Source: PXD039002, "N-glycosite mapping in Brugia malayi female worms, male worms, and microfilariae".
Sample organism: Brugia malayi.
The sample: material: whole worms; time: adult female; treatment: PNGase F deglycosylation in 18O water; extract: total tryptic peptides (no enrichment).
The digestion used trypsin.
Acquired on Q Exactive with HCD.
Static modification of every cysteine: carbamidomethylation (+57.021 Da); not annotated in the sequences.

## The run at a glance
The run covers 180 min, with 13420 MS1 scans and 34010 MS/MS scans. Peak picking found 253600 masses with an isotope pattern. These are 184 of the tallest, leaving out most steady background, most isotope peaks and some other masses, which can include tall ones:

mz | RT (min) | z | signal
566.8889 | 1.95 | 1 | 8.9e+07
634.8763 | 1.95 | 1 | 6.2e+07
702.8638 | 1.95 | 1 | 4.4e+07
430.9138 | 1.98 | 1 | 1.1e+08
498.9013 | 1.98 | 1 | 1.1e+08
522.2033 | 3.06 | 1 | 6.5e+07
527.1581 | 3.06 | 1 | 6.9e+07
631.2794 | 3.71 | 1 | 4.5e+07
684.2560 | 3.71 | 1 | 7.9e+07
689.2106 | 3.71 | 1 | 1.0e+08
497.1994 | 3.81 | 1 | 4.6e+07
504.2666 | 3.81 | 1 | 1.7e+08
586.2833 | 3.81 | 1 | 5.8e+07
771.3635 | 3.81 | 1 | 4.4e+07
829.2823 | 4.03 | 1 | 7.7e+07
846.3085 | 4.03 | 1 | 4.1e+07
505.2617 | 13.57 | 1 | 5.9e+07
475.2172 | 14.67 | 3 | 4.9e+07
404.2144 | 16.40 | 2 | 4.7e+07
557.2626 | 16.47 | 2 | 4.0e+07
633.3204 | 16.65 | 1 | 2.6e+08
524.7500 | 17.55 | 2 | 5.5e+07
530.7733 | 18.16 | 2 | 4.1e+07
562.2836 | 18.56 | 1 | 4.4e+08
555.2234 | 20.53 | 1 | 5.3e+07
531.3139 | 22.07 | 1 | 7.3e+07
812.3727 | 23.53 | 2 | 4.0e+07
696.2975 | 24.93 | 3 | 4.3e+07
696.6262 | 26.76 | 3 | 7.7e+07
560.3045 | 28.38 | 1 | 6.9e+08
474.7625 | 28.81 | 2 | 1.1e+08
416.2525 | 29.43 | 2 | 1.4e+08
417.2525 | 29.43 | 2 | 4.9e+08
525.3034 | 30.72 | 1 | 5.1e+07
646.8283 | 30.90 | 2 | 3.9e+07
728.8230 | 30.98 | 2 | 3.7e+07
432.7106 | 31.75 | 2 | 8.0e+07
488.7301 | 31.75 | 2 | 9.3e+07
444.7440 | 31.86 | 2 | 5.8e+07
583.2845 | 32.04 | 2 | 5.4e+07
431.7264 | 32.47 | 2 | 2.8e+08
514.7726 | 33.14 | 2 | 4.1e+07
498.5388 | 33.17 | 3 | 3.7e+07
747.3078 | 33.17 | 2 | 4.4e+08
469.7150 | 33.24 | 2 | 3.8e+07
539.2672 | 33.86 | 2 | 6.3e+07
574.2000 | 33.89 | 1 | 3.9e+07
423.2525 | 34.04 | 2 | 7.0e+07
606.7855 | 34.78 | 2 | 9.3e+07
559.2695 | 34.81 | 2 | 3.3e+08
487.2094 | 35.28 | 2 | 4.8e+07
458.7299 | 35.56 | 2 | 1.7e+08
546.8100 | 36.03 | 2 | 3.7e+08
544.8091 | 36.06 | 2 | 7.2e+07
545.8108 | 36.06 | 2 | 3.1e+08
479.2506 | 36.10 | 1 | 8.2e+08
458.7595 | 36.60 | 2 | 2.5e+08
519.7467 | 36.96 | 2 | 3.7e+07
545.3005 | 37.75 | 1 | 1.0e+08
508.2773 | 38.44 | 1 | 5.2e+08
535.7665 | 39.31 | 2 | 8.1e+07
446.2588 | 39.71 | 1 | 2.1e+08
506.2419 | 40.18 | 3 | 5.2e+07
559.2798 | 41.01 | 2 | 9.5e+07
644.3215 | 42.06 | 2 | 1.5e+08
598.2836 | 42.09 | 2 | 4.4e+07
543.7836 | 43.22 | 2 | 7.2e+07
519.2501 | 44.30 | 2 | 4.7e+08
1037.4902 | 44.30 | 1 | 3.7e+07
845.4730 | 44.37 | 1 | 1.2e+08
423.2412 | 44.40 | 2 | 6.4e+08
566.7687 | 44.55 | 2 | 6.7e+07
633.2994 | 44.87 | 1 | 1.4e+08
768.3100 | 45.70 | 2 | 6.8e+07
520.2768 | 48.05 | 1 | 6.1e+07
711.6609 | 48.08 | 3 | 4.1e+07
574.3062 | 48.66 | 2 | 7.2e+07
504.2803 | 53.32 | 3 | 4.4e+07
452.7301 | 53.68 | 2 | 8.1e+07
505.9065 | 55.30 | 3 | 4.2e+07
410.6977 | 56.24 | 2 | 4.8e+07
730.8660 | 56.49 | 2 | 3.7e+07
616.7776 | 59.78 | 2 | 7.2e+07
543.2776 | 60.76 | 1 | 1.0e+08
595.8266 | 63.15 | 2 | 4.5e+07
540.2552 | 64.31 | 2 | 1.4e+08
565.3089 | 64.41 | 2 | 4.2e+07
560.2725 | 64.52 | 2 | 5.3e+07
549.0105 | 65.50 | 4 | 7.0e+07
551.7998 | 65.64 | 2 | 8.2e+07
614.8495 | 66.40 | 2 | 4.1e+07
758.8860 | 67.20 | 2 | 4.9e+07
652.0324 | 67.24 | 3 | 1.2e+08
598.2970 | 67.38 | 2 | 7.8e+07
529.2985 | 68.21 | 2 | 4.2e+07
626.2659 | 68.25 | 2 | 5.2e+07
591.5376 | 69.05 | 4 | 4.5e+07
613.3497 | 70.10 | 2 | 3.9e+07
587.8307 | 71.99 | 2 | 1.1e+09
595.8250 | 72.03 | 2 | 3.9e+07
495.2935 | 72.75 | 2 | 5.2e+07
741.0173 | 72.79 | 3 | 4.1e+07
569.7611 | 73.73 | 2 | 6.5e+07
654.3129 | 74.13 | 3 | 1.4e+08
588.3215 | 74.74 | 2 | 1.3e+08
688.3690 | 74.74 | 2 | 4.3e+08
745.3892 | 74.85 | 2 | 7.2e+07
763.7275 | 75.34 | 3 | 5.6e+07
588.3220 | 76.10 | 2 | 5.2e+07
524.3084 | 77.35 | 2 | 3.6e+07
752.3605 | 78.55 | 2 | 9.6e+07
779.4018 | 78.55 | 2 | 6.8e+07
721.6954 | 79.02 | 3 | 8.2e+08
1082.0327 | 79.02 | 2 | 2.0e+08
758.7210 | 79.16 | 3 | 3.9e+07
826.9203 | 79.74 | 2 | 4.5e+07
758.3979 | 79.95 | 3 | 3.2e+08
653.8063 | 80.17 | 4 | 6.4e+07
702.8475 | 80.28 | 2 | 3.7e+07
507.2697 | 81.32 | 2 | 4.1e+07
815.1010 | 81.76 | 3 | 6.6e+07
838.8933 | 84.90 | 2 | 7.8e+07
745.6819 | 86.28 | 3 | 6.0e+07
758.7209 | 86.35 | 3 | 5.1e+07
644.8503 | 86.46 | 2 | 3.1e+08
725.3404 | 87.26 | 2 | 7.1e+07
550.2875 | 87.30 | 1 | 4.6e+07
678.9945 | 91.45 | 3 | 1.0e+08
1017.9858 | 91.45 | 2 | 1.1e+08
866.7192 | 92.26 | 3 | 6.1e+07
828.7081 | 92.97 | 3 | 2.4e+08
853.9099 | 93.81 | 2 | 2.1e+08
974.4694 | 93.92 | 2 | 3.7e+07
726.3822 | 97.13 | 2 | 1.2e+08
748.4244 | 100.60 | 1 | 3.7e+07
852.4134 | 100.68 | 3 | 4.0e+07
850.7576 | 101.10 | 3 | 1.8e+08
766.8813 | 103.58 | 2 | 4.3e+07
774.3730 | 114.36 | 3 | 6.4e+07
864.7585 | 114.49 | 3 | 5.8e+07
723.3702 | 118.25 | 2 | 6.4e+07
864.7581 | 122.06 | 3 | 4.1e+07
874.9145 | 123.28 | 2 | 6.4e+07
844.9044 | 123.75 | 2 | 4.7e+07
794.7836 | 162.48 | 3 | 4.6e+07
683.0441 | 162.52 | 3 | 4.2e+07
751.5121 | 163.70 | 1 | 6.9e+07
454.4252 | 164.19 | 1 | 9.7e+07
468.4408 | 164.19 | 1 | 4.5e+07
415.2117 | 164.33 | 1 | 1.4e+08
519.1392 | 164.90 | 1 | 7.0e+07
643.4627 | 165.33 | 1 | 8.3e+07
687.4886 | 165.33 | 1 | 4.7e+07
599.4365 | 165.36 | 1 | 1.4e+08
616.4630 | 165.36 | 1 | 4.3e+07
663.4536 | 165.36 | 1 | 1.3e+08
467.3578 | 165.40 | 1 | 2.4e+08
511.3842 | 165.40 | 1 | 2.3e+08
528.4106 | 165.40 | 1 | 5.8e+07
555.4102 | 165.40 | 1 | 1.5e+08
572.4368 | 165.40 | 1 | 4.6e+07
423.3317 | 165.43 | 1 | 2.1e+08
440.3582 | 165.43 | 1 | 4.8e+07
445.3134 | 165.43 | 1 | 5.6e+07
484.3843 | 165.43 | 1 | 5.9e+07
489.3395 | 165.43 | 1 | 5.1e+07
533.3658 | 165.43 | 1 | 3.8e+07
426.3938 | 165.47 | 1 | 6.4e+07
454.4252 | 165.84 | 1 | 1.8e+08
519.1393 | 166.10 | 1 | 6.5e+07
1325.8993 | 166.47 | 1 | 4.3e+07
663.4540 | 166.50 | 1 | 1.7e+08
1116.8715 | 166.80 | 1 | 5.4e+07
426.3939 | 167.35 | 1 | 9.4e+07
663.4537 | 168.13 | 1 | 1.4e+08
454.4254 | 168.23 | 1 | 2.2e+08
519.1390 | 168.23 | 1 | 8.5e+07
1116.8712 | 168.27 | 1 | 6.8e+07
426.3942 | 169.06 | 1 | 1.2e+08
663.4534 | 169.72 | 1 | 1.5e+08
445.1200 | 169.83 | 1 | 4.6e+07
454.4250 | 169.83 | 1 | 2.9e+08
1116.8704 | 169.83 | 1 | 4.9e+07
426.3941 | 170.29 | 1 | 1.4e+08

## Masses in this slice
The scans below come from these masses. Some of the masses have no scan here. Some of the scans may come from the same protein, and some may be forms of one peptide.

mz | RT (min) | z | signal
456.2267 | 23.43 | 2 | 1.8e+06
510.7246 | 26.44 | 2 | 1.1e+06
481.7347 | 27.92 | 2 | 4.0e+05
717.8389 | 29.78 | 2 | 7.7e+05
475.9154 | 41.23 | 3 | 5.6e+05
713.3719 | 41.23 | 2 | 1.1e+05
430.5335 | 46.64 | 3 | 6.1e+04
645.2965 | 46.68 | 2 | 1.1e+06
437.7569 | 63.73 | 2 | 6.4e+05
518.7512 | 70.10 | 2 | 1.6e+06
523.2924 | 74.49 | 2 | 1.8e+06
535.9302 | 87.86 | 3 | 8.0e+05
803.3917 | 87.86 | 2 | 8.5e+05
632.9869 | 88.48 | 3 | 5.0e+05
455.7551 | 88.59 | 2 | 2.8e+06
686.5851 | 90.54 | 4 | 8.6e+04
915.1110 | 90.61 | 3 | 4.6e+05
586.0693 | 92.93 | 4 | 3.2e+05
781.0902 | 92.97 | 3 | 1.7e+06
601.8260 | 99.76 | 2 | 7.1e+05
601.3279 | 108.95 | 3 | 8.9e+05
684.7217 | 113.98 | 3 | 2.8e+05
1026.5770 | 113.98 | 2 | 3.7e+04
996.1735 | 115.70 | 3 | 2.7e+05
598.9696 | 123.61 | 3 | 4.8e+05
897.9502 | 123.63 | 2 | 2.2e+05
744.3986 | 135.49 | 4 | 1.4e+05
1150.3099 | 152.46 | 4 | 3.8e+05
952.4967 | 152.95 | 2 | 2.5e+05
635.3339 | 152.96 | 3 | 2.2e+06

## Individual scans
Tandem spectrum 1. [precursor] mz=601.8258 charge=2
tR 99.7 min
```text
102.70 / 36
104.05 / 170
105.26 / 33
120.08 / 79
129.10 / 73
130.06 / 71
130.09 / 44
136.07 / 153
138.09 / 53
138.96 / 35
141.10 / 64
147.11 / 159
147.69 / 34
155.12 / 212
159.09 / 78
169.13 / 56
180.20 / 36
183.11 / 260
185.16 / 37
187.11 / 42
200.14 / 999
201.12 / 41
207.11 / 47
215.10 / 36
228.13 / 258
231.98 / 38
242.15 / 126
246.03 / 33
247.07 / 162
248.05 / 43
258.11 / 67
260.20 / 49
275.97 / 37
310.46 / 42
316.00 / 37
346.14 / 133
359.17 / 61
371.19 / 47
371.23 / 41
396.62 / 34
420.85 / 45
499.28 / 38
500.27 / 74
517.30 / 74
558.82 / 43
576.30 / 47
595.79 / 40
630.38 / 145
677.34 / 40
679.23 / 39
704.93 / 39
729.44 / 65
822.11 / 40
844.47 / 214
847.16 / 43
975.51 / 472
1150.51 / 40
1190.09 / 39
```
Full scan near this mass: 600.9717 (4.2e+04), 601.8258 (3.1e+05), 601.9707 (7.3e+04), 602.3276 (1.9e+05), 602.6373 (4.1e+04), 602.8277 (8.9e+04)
Peak labels:
147.11,y1 +K
260.20,y2 +I
517.30,y4 +QE
630.38,y5 +I
729.44,y6 +V
844.47,y7 +D
975.51,y8 +M
228.13,b2 +NL
359.17,b3 +M
129.10,y1-H2O
130.09,y1-NH3
371.23,y3-H2O
499.28,y4-H2O
500.27,y4-NH3
200.14,a2
187.11,int DV-CO
215.10,int DV
242.15,int IQ
247.07,int MD
258.11,int QE
346.14,int MDV
371.19,int IQE
104.05,imm M
Top candidate: NLMDVIQEIK, 0.99

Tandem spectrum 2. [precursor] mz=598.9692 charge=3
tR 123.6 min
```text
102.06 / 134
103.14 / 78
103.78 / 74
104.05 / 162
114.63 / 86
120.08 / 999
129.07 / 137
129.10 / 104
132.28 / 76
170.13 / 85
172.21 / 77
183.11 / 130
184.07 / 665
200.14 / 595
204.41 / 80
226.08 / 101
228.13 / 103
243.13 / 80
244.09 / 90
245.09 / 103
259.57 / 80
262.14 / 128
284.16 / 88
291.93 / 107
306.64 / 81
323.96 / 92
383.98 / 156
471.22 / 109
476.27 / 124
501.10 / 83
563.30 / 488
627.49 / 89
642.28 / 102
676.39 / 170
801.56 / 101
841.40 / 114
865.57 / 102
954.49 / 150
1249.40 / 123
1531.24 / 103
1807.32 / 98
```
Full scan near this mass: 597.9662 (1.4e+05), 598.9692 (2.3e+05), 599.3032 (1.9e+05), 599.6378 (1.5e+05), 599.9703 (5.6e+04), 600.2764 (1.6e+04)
Peak labels:
262.14,y2 +DK
476.27,y4 +TL
563.30,y5 +S
676.39,y6 +I
954.49,y8 +FM
228.13,b2 +NI
471.22,b4 +EN
841.40,b7 +LEQ
129.10,y1-H2O
200.14,a2
226.08,int EN-H2O
243.13,int IE
244.09,int EN
102.06,imm E
104.05,imm M
120.08,imm F
Top candidate: NIENLEQFMISTLDK, 0.99

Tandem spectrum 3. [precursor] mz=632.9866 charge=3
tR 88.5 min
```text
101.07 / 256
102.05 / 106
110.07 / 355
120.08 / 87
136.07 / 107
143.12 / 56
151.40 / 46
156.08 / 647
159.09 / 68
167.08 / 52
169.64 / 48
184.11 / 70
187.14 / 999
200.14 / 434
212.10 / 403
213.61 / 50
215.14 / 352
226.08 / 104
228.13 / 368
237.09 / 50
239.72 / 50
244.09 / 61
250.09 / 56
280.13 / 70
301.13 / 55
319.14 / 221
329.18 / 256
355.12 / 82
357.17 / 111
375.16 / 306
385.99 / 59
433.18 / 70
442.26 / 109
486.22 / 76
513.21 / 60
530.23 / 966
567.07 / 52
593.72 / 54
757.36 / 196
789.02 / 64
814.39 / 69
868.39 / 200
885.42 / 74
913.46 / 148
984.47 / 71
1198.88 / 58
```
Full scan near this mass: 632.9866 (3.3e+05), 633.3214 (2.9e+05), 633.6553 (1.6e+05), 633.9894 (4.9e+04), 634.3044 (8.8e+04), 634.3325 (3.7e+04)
Peak labels:
156.08,y1 +H
319.14,y2 +Y
433.18,y3 +N
530.23,y4 +P
757.36,y6 +NL
885.42,y7 +Q
984.47,y8 +V
215.14,b2 +TI
329.18,b3 +N
442.26,b4 +I
814.39,b7 +EEN
913.46,b8 +V
301.13,y2-H2O
513.21,y4-NH3
868.39,y7-NH3
187.14,a2
184.11,int PN-CO
200.14,int IN-CO
212.10,int PN
226.08,int EN-H2O
228.13,int IN
244.09,int EN
357.17,int NIE
375.16,int PNY
486.22,int NIEE
101.07,imm Q
102.05,imm E
110.07,imm H
136.07,imm Y
Top candidate: TINIEENVVQNLPNYH, 0.99

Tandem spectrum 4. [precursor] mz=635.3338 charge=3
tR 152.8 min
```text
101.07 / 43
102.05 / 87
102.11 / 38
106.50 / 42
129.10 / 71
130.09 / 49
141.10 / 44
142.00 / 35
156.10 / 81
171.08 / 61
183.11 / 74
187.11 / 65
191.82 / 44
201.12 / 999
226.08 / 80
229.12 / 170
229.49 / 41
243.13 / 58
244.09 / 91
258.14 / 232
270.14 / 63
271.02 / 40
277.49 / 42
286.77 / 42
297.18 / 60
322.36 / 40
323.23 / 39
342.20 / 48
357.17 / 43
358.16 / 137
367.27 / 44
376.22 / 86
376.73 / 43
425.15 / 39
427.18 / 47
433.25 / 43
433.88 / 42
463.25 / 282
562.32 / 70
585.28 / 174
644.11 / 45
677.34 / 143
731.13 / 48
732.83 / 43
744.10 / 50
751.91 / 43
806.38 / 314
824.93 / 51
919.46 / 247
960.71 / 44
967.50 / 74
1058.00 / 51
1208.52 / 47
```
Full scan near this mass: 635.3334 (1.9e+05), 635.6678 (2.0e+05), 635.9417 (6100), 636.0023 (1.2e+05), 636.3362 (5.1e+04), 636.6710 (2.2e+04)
Peak labels:
376.22,y3 +TQK
463.25,y4 +S
562.32,y5 +V
677.34,y6 +D
806.38,y7 +E
919.46,y8 +I
229.12,b2 +DI
358.16,b3 +E
585.28,b5 +NL
129.10,y1-H2O
130.09,y1-NH3
258.14,y2-NH3
967.50,b9-H2O
201.12,a2
187.11,int VS
226.08,int EN-H2O
243.13,int IE
244.09,int EN
357.17,int IEN
101.07,imm Q
102.05,imm E
Top candidate: DIENLLSSLIEDVSTQK, 0.99

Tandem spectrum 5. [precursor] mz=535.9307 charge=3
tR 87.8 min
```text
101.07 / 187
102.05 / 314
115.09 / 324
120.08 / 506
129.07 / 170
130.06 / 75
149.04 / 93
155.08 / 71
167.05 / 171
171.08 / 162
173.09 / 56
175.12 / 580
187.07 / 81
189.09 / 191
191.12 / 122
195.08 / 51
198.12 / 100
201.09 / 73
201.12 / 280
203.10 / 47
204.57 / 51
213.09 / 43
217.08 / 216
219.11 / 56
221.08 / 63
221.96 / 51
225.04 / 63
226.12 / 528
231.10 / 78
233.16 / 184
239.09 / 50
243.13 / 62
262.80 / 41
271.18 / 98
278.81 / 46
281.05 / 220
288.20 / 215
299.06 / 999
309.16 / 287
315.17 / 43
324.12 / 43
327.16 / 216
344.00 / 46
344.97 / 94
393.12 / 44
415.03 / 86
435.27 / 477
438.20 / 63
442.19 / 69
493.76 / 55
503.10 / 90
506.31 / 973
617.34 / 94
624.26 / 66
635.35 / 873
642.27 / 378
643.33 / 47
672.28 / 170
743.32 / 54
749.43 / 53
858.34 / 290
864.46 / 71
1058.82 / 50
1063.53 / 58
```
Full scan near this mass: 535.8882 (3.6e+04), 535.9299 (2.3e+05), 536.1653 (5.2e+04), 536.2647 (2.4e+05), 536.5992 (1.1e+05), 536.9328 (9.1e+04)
Peak labels:
175.12,y1 +R
288.20,y2 +I
435.27,y3 +F
506.31,y4 +A
635.35,y5 +E
1063.53,y9
217.08,b2 +TD
442.19,b4 +PQ
672.28,b6 +TE
743.32,b7 +A
858.34,b8 +D
271.18,y2-NH3
617.34,y5-H2O
189.09,a2
173.09,int EA-CO
187.07,int AD
191.12,int AF-CO
198.12,int PQ-CO
201.09,int EA
203.10,int TE-CO
213.09,int DP
219.11,int AF
226.12,int PQ
231.10,int TE
243.13,int IE
309.16,int PQT-H2O
327.16,int PQT
642.27,int PQTEAD
101.07,imm Q
102.05,imm E
120.08,imm F
Top candidate: TDPQTEADIEAFIR, 0.99

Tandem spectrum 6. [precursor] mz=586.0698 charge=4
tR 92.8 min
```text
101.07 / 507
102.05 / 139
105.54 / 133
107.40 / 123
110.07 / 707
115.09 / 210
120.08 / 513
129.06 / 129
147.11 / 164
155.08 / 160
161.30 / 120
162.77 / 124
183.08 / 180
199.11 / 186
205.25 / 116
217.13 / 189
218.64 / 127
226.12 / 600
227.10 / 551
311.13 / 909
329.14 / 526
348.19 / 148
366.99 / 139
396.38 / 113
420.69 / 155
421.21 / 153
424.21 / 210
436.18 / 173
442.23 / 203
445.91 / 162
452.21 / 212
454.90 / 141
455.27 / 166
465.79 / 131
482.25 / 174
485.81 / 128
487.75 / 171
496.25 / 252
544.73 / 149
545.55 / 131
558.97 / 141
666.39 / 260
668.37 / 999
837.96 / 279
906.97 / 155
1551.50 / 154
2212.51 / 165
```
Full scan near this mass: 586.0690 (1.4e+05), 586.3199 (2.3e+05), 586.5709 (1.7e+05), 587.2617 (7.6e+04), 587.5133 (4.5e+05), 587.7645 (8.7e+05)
Peak labels:
147.11,y1 +K
666.39,y6
668.37,y13²⁺
445.91,y13³⁺
837.96,y16²⁺ +PEI
558.97,y16³⁺
329.14,b3 +EAQ
442.23,b4 +L
183.08,b2-H2O
311.13,b3-H2O
424.21,b4-H2O
102.05,a1
129.06,int GA
199.11,int PE-CO
226.12,int PQ
227.10,int PE
348.19,int FLS
421.21,int PSHV
452.21,int PQPE
455.27,int IPPF
101.07,imm Q
110.07,imm H
120.08,imm F
Top candidate: EAQLPQPEIPPFLSGAPSHVVK, 0.90

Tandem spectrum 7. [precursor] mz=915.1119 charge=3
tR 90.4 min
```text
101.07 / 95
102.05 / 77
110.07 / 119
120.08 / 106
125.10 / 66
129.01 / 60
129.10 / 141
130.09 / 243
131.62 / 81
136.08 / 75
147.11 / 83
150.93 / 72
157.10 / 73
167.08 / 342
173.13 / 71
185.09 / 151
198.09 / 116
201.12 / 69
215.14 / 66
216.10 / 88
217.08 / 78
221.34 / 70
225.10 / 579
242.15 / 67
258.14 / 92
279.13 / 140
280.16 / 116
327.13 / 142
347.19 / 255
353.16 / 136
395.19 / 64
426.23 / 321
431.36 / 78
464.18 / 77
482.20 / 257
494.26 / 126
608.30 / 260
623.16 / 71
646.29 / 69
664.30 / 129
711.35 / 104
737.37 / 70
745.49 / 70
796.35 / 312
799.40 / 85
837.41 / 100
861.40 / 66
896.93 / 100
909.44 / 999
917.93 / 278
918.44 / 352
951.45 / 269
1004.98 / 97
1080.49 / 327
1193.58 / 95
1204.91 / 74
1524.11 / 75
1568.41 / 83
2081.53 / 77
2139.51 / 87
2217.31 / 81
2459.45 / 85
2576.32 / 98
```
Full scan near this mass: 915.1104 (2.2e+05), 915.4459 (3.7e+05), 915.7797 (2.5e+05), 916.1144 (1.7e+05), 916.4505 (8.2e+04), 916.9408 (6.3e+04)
Peak labels:
147.11,y1 +K
347.19,y3 +AE
494.26,y4 +F
608.30,y5 +N
837.41,y7 +TQ
951.45,y8 +N
1080.49,y9 +E
1193.58,y10 +L
917.93,y16²⁺
225.10,b2 +SH
353.16,b3 +Q
482.20,b4 +E
796.35,b7 +SIN
909.44,b8 +L
711.35,b13²⁺
896.93,b16²⁺ +ELE
129.10,y1-H2O
130.09,y1-NH3
258.14,y2-H2O
464.18,b4-H2O
664.30,b6-H2O
157.10,int PS-CO
167.08,int PS-H2O
173.13,int SI-CO
185.09,int PS
198.09,int QS-H2O
201.12,int SI
216.10,int QS
217.08,int ES
242.15,int LQ
426.23,int PSLQ
101.07,imm Q
102.05,imm E
110.07,imm H
120.08,imm F
918.44,y16²⁺ M+1
Top candidate: SHQESINLPSLQSELENTQNFAEK, 0.99

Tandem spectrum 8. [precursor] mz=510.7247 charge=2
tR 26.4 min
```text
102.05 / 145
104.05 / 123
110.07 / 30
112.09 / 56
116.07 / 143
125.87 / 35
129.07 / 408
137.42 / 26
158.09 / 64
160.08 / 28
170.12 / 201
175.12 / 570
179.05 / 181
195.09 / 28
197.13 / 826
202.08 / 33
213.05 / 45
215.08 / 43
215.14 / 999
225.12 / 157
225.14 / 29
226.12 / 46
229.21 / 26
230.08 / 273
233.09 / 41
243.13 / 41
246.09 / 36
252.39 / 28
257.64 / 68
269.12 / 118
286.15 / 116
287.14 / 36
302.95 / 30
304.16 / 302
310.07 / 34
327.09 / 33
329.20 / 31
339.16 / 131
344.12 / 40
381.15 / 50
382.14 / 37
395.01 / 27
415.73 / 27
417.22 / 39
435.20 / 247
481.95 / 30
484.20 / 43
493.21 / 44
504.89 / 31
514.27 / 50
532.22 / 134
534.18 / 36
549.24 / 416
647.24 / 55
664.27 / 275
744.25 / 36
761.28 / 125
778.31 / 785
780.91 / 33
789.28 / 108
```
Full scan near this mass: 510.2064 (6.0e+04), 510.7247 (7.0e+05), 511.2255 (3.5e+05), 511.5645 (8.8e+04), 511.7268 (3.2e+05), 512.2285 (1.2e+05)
Peak labels:
175.12,y1 +R
304.16,y2 +E
435.20,y3 +M
549.24,y4 +N
664.27,y5 +D
778.31,y6 +N
243.13,b2 +EI
158.09,y1-NH3
286.15,y2-H2O
287.14,y2-NH3
532.22,y4-NH3
647.24,y5-NH3
761.28,y6-NH3
381.15,y6-NH3²⁺
225.12,b2-H2O
339.16,b3-H2O
102.05,a1
215.14,a2
202.08,int ND-CO
230.08,int ND
246.09,int NM
344.12,int NDN
104.05,imm M
112.09,imm R-NH3
Top candidate: EINDNMER, 0.99

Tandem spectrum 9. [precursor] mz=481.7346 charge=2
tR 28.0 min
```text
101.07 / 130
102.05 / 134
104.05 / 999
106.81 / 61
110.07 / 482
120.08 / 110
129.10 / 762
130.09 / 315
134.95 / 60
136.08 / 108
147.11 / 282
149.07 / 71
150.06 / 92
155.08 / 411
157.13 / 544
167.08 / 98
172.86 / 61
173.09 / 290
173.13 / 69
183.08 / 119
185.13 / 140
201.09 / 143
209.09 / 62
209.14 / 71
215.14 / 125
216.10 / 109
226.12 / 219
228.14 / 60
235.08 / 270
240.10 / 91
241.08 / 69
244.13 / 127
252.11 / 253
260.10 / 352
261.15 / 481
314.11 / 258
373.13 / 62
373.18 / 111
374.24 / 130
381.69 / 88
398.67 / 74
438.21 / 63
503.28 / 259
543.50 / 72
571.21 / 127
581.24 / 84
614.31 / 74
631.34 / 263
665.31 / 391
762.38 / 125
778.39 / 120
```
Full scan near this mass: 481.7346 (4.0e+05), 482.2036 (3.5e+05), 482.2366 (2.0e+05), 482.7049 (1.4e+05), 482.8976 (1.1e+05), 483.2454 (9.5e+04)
Peak labels:
147.11,y1 +K
261.15,y2 +N
374.24,y3 +L
503.28,y4 +E
631.34,y5 +Q
762.38,y6 +M
381.69,y6²⁺
201.09,b2 +EA
129.10,y1-H2O
130.09,y1-NH3
244.13,y2-NH3
614.31,y5-NH3
373.18,y6-NH3²⁺
183.08,b2-H2O
314.11,b3-H2O
571.21,b5-H2O
102.05,a1
173.09,a2
260.10,int MQ
101.07,imm Q
104.05,imm M
Top candidate: EAMQELNK, 0.99

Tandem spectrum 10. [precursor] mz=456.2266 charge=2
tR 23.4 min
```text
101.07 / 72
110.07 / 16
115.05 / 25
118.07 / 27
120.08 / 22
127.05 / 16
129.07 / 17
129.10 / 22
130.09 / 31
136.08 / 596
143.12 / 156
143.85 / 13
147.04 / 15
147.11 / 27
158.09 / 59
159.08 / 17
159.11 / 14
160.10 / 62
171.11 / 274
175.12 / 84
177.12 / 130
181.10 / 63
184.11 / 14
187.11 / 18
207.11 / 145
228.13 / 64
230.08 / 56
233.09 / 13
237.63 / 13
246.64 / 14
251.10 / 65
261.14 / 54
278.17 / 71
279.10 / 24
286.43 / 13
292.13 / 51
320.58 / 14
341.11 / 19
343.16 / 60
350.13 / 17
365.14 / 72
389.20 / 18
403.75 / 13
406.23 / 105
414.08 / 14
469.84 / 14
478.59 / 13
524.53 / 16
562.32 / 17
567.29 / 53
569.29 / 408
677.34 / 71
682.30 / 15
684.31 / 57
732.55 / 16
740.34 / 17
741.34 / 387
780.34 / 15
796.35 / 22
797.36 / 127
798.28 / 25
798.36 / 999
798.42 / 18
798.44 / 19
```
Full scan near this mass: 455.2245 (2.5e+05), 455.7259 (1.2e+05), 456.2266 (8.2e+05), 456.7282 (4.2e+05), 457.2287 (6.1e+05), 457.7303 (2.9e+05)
Peak labels:
175.12,y1 +R
567.29,y4 +YQT
796.35,y7 +GGD
171.11,b2 +LG
228.13,b3 +G
343.16,b4 +D
158.09,y1-NH3
143.12,a2
230.08,int GGD
101.07,imm Q
136.08,imm Y
797.36,y7 M+1
798.36,y7 M+2
Top candidate: LGGDYQTR selected as M+2, 0.95

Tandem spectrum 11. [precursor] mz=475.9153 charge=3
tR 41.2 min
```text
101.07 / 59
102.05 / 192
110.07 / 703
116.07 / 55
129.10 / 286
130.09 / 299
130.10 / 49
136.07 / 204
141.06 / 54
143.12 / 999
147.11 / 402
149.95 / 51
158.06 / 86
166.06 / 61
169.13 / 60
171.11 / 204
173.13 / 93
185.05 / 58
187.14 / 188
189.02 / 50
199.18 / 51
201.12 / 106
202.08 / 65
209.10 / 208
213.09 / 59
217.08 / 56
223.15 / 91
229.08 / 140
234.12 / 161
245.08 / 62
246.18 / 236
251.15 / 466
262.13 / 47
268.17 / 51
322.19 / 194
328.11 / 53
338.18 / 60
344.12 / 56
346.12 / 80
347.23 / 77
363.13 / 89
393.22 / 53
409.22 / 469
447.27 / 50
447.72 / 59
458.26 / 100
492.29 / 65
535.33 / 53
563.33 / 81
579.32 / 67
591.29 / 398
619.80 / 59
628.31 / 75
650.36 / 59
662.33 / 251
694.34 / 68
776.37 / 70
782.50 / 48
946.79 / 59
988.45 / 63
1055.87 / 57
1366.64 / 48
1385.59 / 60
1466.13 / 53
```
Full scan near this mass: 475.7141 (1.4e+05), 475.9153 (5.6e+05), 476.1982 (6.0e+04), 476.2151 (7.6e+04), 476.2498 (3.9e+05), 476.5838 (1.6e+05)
Peak labels:
147.11,y1 +K
246.18,y2 +V
347.23,y3 +T
591.29,y5 +DE
662.33,y6 +A
776.37,y7 +N
628.31,y12²⁺
171.11,b2 +GI
492.29,b5 +LHA
563.33,b6 +A
650.36,b7 +S
129.10,y1-H2O
130.09,y1-NH3
458.26,y4-H2O
988.45,y10-NH3
619.80,y12-NH3²⁺
409.22,b9-H2O²⁺
143.12,a2
535.33,a6
173.13,int TV-CO
201.12,int TV
202.08,int SN
209.10,int HA
217.08,int DE-CO
223.15,int LH-CO
245.08,int DE
251.15,int LH
322.19,int LHA
328.11,int DET-H2O
346.12,int DET
393.22,int LHAA
102.05,imm E
110.07,imm H
Top candidate: GILHAASNADETVK, 0.99

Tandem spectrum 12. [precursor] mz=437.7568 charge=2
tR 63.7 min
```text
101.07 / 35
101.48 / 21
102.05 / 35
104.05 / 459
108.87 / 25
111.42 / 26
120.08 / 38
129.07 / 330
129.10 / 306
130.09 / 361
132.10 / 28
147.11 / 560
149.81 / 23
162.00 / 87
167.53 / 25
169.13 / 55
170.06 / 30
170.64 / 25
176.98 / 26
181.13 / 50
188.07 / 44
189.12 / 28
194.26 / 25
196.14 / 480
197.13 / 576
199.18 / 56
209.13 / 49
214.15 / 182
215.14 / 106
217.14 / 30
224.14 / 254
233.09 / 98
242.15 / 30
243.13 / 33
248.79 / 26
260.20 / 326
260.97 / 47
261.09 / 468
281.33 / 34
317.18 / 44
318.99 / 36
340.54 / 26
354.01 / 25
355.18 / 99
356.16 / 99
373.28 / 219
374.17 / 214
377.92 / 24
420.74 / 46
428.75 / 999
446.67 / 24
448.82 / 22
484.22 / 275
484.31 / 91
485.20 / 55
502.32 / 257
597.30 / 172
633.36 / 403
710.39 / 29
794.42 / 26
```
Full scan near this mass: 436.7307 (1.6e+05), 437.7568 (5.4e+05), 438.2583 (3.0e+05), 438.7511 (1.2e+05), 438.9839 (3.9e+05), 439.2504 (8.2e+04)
Peak labels:
147.11,y1 +K
260.20,y2 +L
373.28,y3 +L
502.32,y4 +E
633.36,y5 +M
317.18,y5²⁺
242.15,b2 +QI
129.10,y1-H2O
130.09,y1-NH3
484.31,y4-H2O
224.14,b2-H2O
355.18,b3-H2O
356.16,b3-NH3
484.22,b4-H2O
485.20,b4-NH3
597.30,b5-H2O
710.39,b6-H2O
101.07,a1
214.15,a2
428.75,parent-H2O²⁺
215.14,int EL-CO
233.09,int ME-CO
243.13,int EL
261.09,int ME
374.17,int IME
102.05,imm E
104.05,imm M
Top candidate: QIMELLK, 0.99

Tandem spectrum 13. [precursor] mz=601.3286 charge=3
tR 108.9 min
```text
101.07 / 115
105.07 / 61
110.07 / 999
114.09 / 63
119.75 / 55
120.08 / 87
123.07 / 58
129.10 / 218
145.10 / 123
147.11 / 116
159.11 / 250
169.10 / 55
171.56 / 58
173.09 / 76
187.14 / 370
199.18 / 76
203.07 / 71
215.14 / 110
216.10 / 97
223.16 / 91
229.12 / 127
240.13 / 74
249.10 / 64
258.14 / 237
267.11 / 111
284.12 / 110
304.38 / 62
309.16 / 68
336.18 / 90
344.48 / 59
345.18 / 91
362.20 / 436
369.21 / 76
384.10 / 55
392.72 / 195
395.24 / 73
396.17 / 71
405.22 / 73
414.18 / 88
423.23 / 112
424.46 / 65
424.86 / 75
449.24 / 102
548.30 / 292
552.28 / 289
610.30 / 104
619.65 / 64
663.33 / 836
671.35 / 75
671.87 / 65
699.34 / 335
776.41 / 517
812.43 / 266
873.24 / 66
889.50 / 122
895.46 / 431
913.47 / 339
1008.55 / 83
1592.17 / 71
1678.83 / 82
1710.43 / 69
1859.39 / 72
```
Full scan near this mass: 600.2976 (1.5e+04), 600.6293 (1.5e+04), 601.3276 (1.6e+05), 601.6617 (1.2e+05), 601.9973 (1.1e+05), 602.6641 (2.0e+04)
Peak labels:
147.11,y1 +K
362.20,y3 +SQ
548.30,y5 +SV
663.33,y6 +D
776.41,y7 +L
889.50,y8 +I
173.09,b2 +TA
423.23,b4 +LH
552.28,b5 +E
699.34,b6 +F
812.43,b7 +I
913.47,b8 +T
671.35,b12²⁺
129.10,y1-H2O
258.14,y2-NH3
345.18,y3-NH3
405.22,b4-H2O
895.46,b8-H2O
1008.55,b9-H2O
145.10,a2
395.24,a4
187.14,int IT-CO
203.07,int DS
215.14,int IT
216.10,int SQ
229.12,int LD
249.10,int HE-H2O
267.11,int HE
396.17,int HEF-H2O
414.18,int HEF
101.07,imm Q
110.07,imm H
120.08,imm F
Top candidate: TALHEFITILDSVSQK, 0.99

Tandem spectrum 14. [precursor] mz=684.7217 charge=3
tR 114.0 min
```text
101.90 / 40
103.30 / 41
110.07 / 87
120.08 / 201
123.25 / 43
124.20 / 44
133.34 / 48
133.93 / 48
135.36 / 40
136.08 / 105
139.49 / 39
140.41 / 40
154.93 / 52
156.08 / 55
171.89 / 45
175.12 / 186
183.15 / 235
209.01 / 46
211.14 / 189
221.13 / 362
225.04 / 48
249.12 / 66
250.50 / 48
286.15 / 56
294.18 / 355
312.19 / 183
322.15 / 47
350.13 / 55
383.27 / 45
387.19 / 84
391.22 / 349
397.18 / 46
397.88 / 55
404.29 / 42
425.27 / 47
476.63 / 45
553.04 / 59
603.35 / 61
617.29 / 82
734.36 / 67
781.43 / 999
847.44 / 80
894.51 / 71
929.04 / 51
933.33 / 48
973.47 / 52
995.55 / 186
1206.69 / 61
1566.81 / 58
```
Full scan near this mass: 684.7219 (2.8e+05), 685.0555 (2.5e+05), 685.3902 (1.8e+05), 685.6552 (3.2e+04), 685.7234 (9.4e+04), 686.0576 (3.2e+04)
Peak labels:
175.12,y1 +R
781.43,y7
391.22,y7²⁺
894.51,y8 +L
995.55,y9 +T
603.35,y11²⁺ +PI
249.12,b2 +TF
734.36,b7
847.44,b8 +I
617.29,b6-H2O
221.13,a2
183.15,int IP-CO
211.14,int IP
294.18,int PIT-H2O
312.19,int PIT
350.13,int FSD
387.19,int SDLA
397.18,int PGNQ
425.27,int IPIT
120.08,imm F
Top candidate: TFSDLAVIPITLPGNQPLR, 0.90

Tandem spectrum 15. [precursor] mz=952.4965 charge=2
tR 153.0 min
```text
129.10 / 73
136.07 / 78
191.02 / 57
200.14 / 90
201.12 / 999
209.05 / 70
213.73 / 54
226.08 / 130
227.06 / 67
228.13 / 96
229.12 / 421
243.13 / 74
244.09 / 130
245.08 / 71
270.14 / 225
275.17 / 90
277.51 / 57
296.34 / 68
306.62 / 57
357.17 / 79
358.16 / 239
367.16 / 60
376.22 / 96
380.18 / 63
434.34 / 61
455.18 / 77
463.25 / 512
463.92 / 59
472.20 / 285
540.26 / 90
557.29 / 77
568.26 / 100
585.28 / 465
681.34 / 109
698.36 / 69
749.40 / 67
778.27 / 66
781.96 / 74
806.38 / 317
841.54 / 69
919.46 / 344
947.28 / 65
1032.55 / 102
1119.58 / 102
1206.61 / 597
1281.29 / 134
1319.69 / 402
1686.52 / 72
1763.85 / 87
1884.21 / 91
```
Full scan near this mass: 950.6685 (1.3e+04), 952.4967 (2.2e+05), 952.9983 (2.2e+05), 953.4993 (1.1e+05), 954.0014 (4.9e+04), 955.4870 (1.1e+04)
The same neutral mass as scan 4, in a different charge state and at about the same time. Shared peaks include that scan's b2, b3, b5, y3, y4, y7 and y8.
Peak labels:
275.17,y2 +QK
376.22,y3 +T
463.25,y4 +S
806.38,y7 +EDV
919.46,y8 +I
1032.55,y9 +L
1119.58,y10 +S
1206.61,y11 +S
1319.69,y12 +L
229.12,b2 +DI
358.16,b3 +E
472.20,b4 +N
585.28,b5 +L
698.36,b6 +L
129.10,y1-H2O
455.18,b4-NH3
568.26,b5-NH3
681.34,b6-NH3
201.12,a2
557.29,a5
200.14,int NL-CO
226.08,int EN-H2O
227.06,int ED-H2O
228.13,int NL
243.13,int IE
244.09,int EN
245.08,int ED
357.17,int IEN
Top candidate: DIENLLSSLIEDVSTQK, 0.99

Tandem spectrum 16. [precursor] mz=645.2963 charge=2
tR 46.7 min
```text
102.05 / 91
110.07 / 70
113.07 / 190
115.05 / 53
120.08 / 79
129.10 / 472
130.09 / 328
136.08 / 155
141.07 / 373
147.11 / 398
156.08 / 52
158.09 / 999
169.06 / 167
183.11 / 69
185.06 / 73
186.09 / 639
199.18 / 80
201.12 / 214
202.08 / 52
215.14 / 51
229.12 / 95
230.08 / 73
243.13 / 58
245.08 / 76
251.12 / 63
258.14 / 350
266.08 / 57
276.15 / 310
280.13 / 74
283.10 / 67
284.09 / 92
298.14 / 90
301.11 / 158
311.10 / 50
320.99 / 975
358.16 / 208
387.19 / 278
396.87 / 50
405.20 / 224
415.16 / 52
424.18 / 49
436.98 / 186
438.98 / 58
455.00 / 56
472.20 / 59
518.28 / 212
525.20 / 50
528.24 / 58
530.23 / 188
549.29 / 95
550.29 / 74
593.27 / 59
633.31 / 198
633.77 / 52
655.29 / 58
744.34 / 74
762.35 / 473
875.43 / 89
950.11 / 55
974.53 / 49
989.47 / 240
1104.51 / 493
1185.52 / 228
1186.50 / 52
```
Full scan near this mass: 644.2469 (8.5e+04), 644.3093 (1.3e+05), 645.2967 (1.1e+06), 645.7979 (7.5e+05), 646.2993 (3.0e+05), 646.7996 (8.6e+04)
Peak labels:
147.11,y1 +K
276.15,y2 +E
405.20,y3 +E
518.28,y4 +I
633.31,y5 +D
762.35,y6 +E
875.43,y7 +L
989.47,y8 +N
1104.51,y9 +D
186.09,b2 +NA
301.11,b3 +D
415.16,b4 +N
528.24,b5 +L
129.10,y1-H2O
130.09,y1-NH3
258.14,y2-H2O
387.19,y3-H2O
744.34,y6-H2O
169.06,b2-NH3
283.10,b3-H2O
284.09,b3-NH3
158.09,a2
201.12,int DI-CO
202.08,int DN-CO
215.14,int LE-CO
229.12,int DI
230.08,int DN
243.13,int LE
245.08,int ED
358.16,int LED
472.20,int DNLE
102.05,imm E
Top candidate: NADNLEDIEEK, 0.99

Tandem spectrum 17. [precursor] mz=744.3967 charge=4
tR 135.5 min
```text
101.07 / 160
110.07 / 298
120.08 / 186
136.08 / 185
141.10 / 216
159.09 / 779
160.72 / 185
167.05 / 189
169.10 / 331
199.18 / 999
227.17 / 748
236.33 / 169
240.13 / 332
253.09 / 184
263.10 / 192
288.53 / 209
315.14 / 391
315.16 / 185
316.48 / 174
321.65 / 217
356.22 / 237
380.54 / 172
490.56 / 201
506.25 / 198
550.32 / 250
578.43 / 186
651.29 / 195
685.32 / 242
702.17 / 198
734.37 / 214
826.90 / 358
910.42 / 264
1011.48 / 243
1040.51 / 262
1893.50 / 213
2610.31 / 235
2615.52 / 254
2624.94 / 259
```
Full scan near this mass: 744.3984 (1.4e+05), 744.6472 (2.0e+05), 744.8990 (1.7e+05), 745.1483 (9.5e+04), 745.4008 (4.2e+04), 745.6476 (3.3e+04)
Peak labels:
685.32,y6
910.42,y8 +PQ
1011.48,y9 +T
506.25,y9²⁺
826.90,y14²⁺
227.17,b2 +LL
356.22,b3 +E
199.18,a2
315.14,int WQ
315.16,int ISN
101.07,imm Q
110.07,imm H
159.09,imm W
Top candidate: LLEISNLLNQLAWQVVETPQASEHNK, 0.60; alternatively anything else, 0.40

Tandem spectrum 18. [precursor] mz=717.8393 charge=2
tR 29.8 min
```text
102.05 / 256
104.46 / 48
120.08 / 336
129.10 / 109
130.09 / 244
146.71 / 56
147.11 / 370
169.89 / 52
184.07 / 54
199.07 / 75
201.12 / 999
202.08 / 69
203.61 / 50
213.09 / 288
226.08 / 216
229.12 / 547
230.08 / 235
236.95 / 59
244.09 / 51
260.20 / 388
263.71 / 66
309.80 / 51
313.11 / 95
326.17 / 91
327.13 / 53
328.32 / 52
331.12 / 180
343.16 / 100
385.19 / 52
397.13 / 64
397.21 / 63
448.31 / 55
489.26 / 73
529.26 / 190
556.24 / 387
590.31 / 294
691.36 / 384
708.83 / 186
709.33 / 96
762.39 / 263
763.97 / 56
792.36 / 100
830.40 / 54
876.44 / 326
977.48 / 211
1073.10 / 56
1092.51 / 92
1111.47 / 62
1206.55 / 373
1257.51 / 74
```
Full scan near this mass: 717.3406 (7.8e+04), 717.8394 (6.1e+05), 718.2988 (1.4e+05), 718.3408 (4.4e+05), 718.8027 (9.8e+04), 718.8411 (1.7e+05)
Peak labels:
147.11,y1 +K
260.20,y2 +L
489.26,y4 +ND
590.31,y5 +T
691.36,y6 +T
762.39,y7 +A
876.44,y8 +N
977.48,y9 +T
1092.51,y10 +D
1206.55,y11 +N
229.12,b2 +VE
343.16,b3 +N
129.10,y1-H2O
130.09,y1-NH3
201.12,a2
708.83,parent-H2O²⁺
709.33,parent-NH3²⁺
202.08,int ND-CO
226.08,int EN-H2O
230.08,int ND
244.09,int EN
313.11,int NDT-H2O
331.12,int NDT
102.05,imm E
Top candidate: VENDTNATTNDLK, 0.99

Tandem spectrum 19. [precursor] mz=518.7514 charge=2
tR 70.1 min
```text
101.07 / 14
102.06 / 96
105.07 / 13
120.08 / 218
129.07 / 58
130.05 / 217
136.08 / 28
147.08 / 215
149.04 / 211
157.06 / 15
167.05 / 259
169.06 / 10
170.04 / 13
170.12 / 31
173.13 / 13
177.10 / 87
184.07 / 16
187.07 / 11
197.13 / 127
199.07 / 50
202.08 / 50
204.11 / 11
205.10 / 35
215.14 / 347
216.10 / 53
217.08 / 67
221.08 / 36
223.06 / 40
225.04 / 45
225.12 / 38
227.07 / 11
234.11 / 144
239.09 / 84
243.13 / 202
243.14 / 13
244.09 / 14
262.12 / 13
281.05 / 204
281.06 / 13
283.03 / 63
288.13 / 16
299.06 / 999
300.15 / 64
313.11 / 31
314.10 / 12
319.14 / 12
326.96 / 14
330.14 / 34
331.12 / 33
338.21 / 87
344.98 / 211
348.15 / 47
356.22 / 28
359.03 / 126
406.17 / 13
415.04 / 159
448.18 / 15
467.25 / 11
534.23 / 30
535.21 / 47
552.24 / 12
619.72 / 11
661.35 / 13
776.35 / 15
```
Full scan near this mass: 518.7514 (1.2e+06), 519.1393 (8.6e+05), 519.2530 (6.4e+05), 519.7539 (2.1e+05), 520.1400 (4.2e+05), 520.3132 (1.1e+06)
Peak labels:
147.08,y1 +Q
234.11,y2 +S
348.15,y3 +N
552.24,y5 +GF
243.13,b2 +EI
356.22,b3 +L
129.07,y1-H2O
130.05,y1-NH3
216.10,y2-H2O
217.08,y2-NH3
330.14,y3-H2O
331.12,y3-NH3
534.23,y5-H2O
535.21,y5-NH3
776.35,y7-H2O
225.12,b2-H2O
338.21,b3-H2O
467.25,b4-H2O
102.06,a1
215.14,a2
300.15,int LEG
319.14,int GFN
406.17,int GFNS
448.18,int EGFN
101.07,imm Q
120.08,imm F
Top candidate: EILEGFNSQ, 0.99

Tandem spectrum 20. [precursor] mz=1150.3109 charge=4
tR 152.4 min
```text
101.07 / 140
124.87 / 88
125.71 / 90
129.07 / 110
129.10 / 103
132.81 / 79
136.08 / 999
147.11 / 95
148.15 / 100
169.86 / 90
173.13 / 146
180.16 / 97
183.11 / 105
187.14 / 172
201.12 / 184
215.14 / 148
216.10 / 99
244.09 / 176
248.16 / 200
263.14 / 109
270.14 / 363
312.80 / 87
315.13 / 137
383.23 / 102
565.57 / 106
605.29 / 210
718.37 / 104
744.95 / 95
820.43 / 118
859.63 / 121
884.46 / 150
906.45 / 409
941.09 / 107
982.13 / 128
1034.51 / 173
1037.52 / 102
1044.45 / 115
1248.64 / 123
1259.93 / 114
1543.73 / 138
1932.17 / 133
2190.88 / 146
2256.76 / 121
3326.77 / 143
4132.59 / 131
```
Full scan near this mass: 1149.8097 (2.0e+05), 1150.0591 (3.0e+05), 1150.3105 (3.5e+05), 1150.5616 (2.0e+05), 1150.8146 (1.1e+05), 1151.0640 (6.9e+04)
Peak labels:
147.11,y1 +K
248.16,y2 +T
605.29,y5 +NNE
718.37,y6 +I
1034.51,y9 +QST
1248.64,y11 +TL
201.12,b2 +IS
906.45,b8
129.10,y1-H2O
183.11,b2-H2O
270.14,b3-H2O
383.23,b4-H2O
173.13,a2
187.14,int TL-CO
215.14,int TL
216.10,int QS
244.09,int DQ
263.14,int YV
315.13,int NEA
101.07,imm Q
136.08,imm Y
Top candidate: ISSIVDQYENVNHLLNETEEQLMNEAAYVTLQSTINNETK selected as M+3, 0.55; alternatively anything else, 0.45

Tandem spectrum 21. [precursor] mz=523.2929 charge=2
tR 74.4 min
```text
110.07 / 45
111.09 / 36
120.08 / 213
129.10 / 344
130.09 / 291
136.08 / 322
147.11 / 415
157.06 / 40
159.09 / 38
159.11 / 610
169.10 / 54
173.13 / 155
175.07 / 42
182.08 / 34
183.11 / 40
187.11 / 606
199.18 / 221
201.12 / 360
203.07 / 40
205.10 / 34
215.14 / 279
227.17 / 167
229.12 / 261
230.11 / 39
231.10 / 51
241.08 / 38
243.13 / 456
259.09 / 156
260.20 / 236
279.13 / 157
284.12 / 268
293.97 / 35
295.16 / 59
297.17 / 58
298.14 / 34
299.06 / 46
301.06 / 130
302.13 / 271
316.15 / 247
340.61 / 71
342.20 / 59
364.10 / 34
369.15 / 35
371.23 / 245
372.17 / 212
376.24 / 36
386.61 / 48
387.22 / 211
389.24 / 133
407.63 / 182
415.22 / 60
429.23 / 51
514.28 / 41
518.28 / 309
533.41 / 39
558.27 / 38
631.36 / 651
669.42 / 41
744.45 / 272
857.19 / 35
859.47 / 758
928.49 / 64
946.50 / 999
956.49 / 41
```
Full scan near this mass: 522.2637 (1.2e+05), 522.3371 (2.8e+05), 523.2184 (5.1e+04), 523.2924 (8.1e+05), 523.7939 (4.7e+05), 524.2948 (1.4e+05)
Peak labels:
147.11,y1 +K
260.20,y2 +L
389.24,y3 +E
518.28,y4 +E
631.36,y5 +L
744.45,y6 +I
859.47,y7 +D
946.50,y8 +S
187.11,b2 +VS
302.13,b3 +D
415.22,b4 +I
129.10,y1-H2O
130.09,y1-NH3
371.23,y3-H2O
928.49,y8-H2O
169.10,b2-H2O
284.12,b3-H2O
159.11,a2
387.22,a4
514.28,parent-H2O²⁺
175.07,int SD-CO
199.18,int IL-CO
201.12,int DI-CO
203.07,int SD
215.14,int LE-CO
227.17,int IL
229.12,int DI
231.10,int EE-CO
241.08,int EE-H2O
243.13,int LE
259.09,int EE
298.14,int SDI-H2O
316.15,int SDI
342.20,int DIL
372.17,int LEE
429.23,int SDIL
Top candidate: VSDILEELK, 0.99

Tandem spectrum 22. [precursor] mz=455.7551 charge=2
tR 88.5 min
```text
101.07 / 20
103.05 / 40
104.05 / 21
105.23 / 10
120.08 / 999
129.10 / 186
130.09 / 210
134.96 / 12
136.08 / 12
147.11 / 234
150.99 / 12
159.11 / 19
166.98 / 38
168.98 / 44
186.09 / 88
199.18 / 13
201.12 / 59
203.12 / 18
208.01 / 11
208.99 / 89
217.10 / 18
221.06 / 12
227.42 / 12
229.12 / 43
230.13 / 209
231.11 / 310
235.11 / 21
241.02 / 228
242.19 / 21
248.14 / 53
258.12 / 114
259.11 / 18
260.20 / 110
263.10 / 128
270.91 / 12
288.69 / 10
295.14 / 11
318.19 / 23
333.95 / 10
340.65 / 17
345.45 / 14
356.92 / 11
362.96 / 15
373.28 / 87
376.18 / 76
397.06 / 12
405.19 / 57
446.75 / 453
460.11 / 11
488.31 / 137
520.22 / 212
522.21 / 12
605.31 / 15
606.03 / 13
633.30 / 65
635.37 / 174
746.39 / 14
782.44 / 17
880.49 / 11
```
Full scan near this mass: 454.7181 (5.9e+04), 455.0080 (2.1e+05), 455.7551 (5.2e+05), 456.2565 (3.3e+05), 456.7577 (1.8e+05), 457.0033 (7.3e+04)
Peak labels:
147.11,y1 +K
260.20,y2 +L
373.28,y3 +L
488.31,y4 +D
635.37,y5 +F
318.19,y5²⁺
782.44,y6 +F
129.10,y1-H2O
130.09,y1-NH3
242.19,y2-H2O
258.12,b2-H2O
259.11,b2-NH3
405.19,b3-H2O
520.22,b4-H2O
633.30,b5-H2O
746.39,b6-H2O
101.07,a1
248.14,a2
446.75,parent-H2O²⁺
201.12,int DL-CO
229.12,int DL
235.11,int FD-CO
263.10,int FD
295.14,int FF
376.18,int FDL
120.08,imm F
Top candidate: QFFDLLK, 0.99

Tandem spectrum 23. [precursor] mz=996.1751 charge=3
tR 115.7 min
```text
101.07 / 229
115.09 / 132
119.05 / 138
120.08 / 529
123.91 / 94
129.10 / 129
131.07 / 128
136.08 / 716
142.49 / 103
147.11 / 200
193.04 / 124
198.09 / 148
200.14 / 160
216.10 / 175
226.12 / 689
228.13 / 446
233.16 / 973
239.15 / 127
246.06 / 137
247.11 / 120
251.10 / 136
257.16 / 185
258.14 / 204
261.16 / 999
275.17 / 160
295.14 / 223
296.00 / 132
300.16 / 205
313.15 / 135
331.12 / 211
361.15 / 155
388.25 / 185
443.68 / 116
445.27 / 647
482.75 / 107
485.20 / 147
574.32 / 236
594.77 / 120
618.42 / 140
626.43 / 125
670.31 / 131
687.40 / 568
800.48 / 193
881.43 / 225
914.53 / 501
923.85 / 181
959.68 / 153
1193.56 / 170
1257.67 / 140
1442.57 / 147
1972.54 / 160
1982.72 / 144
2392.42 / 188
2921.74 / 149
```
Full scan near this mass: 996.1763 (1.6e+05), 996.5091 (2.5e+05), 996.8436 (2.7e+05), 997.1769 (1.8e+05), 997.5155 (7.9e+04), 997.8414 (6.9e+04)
Peak labels:
147.11,y1 +K
275.17,y2 +Q
388.25,y3 +L
445.27,y4 +G
574.32,y5 +E
687.40,y6 +L
800.48,y7 +I
914.53,y8 +N
261.16,b2 +LF
881.43,b7
129.10,y1-H2O
257.16,y2-H2O
258.14,y2-NH3
233.16,a2
198.09,int QS-H2O
200.14,int IN-CO
216.10,int QS
226.12,int PQ
228.13,int IN
251.10,int SY
295.14,int PQS-H2O
300.16,int LEG
313.15,int PQS
331.12,int TND
101.07,imm Q
120.08,imm F
136.08,imm Y
Top candidate: LFINYTEPQSYTTATNDINILEGLQK, 0.90

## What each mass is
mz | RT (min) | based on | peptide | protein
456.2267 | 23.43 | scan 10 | LGGDYQTR selected as M+2 | Bm2001 (A0A1P6BST3)
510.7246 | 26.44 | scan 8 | EINDNMER | Nuclear anchorage defective protein ANC-1, putative (A0A4E9FIL2)
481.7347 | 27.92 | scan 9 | EAMQELNK | Bma-alx-1
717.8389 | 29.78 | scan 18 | VENDTNATTNDLK | Nuclear anchorage defective protein ANC-1, putative (A0A4E9FIL2)
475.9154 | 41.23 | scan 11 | GILHAASNADETVK | Bma-alx-1
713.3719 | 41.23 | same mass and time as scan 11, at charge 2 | GILHAASNADETVK | Bma-alx-1
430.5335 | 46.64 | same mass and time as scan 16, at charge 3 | NADNLEDIEEK | Nuclear anchorage defective protein ANC-1, putative (A0A4E9FIL2)
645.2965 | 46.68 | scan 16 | NADNLEDIEEK | Nuclear anchorage defective protein ANC-1, putative (A0A4E9FIL2)
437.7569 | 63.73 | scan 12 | QIMELLK | Nuclear anchorage defective protein ANC-1, putative (A0A4E9FIL2)
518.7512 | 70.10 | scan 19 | EILEGFNSQ | Bm2001 (A0A1P6BST3)
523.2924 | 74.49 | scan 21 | VSDILEELK | Nuclear anchorage defective protein ANC-1, putative (A0A4E9FIL2)
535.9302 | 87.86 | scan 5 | TDPQTEADIEAFIR | Bm2001 (A0A1P6BST3)
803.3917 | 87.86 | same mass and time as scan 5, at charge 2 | TDPQTEADIEAFIR | Bm2001 (A0A1P6BST3)
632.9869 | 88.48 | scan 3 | TINIEENVVQNLPNYH | Nuclear anchorage defective protein ANC-1, putative (A0A4E9FIL2)
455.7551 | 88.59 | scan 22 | QFFDLLK | Bm2001 (A0A1P6BST3)
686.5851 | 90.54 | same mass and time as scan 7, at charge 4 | SHQESINLPSLQSELENTQNFAEK | Nuclear anchorage defective protein ANC-1, putative (A0A4E9FIL2)
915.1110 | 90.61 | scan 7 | SHQESINLPSLQSELENTQNFAEK | Nuclear anchorage defective protein ANC-1, putative (A0A4E9FIL2)
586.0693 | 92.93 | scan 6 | EAQLPQPEIPPFLSGAPSHVVK | Bm2001 (A0A1P6BST3)
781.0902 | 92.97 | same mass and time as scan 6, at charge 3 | EAQLPQPEIPPFLSGAPSHVVK | Bm2001 (A0A1P6BST3)
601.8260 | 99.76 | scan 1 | NLMDVIQEIK | Bma-alx-1
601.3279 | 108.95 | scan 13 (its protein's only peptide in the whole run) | TALHEFITILDSVSQK | Bma-ttyh-1 (rests on one peptide)
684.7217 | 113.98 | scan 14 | TFSDLAVIPITLPGNQPLR | ATP-dependent DNA helicase (A0A1P6C2A9)
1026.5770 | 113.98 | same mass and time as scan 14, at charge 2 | TFSDLAVIPITLPGNQPLR | ATP-dependent DNA helicase (A0A1P6C2A9)
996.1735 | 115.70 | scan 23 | LFINYTEPQSYTTATNDINILEGLQK | Nuclear anchorage defective protein ANC-1, putative (A0A4E9FIL2)
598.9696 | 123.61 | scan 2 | NIENLEQFMISTLDK | Nuclear anchorage defective protein ANC-1, putative (A0A4E9FIL2)
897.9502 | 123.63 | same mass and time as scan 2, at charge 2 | NIENLEQFMISTLDK | Nuclear anchorage defective protein ANC-1, putative (A0A4E9FIL2)
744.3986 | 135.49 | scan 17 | LLEISNLLNQLAWQVVETPQASEHNK (uncertain) | ATP-dependent DNA helicase (A0A1P6C2A9), if the peptide is right
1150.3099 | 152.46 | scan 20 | ISSIVDQYENVNHLLNETEEQLMNEAAYVTLQSTINNETK selected as M+3 (uncertain) | Nuclear anchorage defective protein ANC-1, putative (A0A4E9FIL2), if the peptide is right
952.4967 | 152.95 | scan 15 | DIENLLSSLIEDVSTQK | Nuclear anchorage defective protein ANC-1, putative (A0A4E9FIL2)
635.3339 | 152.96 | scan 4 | DIENLLSSLIEDVSTQK | Nuclear anchorage defective protein ANC-1, putative (A0A4E9FIL2)

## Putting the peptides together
- Scans 1, 9 and 11: 3 peptides of BMA-ALX-1 (Bma-alx-1, A0A0K0JIH7). These scans cover residues 41-48, 500-513 and 557-566 of its 858 residues.
- Scans 2, 3, 4, 7, 8, 12, 15, 16, 18, 21 and 23: 10 peptides of Nuclear anchorage defective protein ANC-1, putative (Bm11366, A0A4E9FIL2). These scans cover residues 1897-1920, 1962-1972, 1975-1989, 2039-2079, 2081-2096, 2112-2128, 2174-2182 and 2251-2263 of its 9829 residues. Scan 20 may belong here too.
- Scans 5, 6, 10, 19 and 22: 5 peptides of Bm2001 (Bm2001, A0A1P6BST3). These scans cover residues 20-48, 54-67, 69-76 and 145-153 of its 153 residues.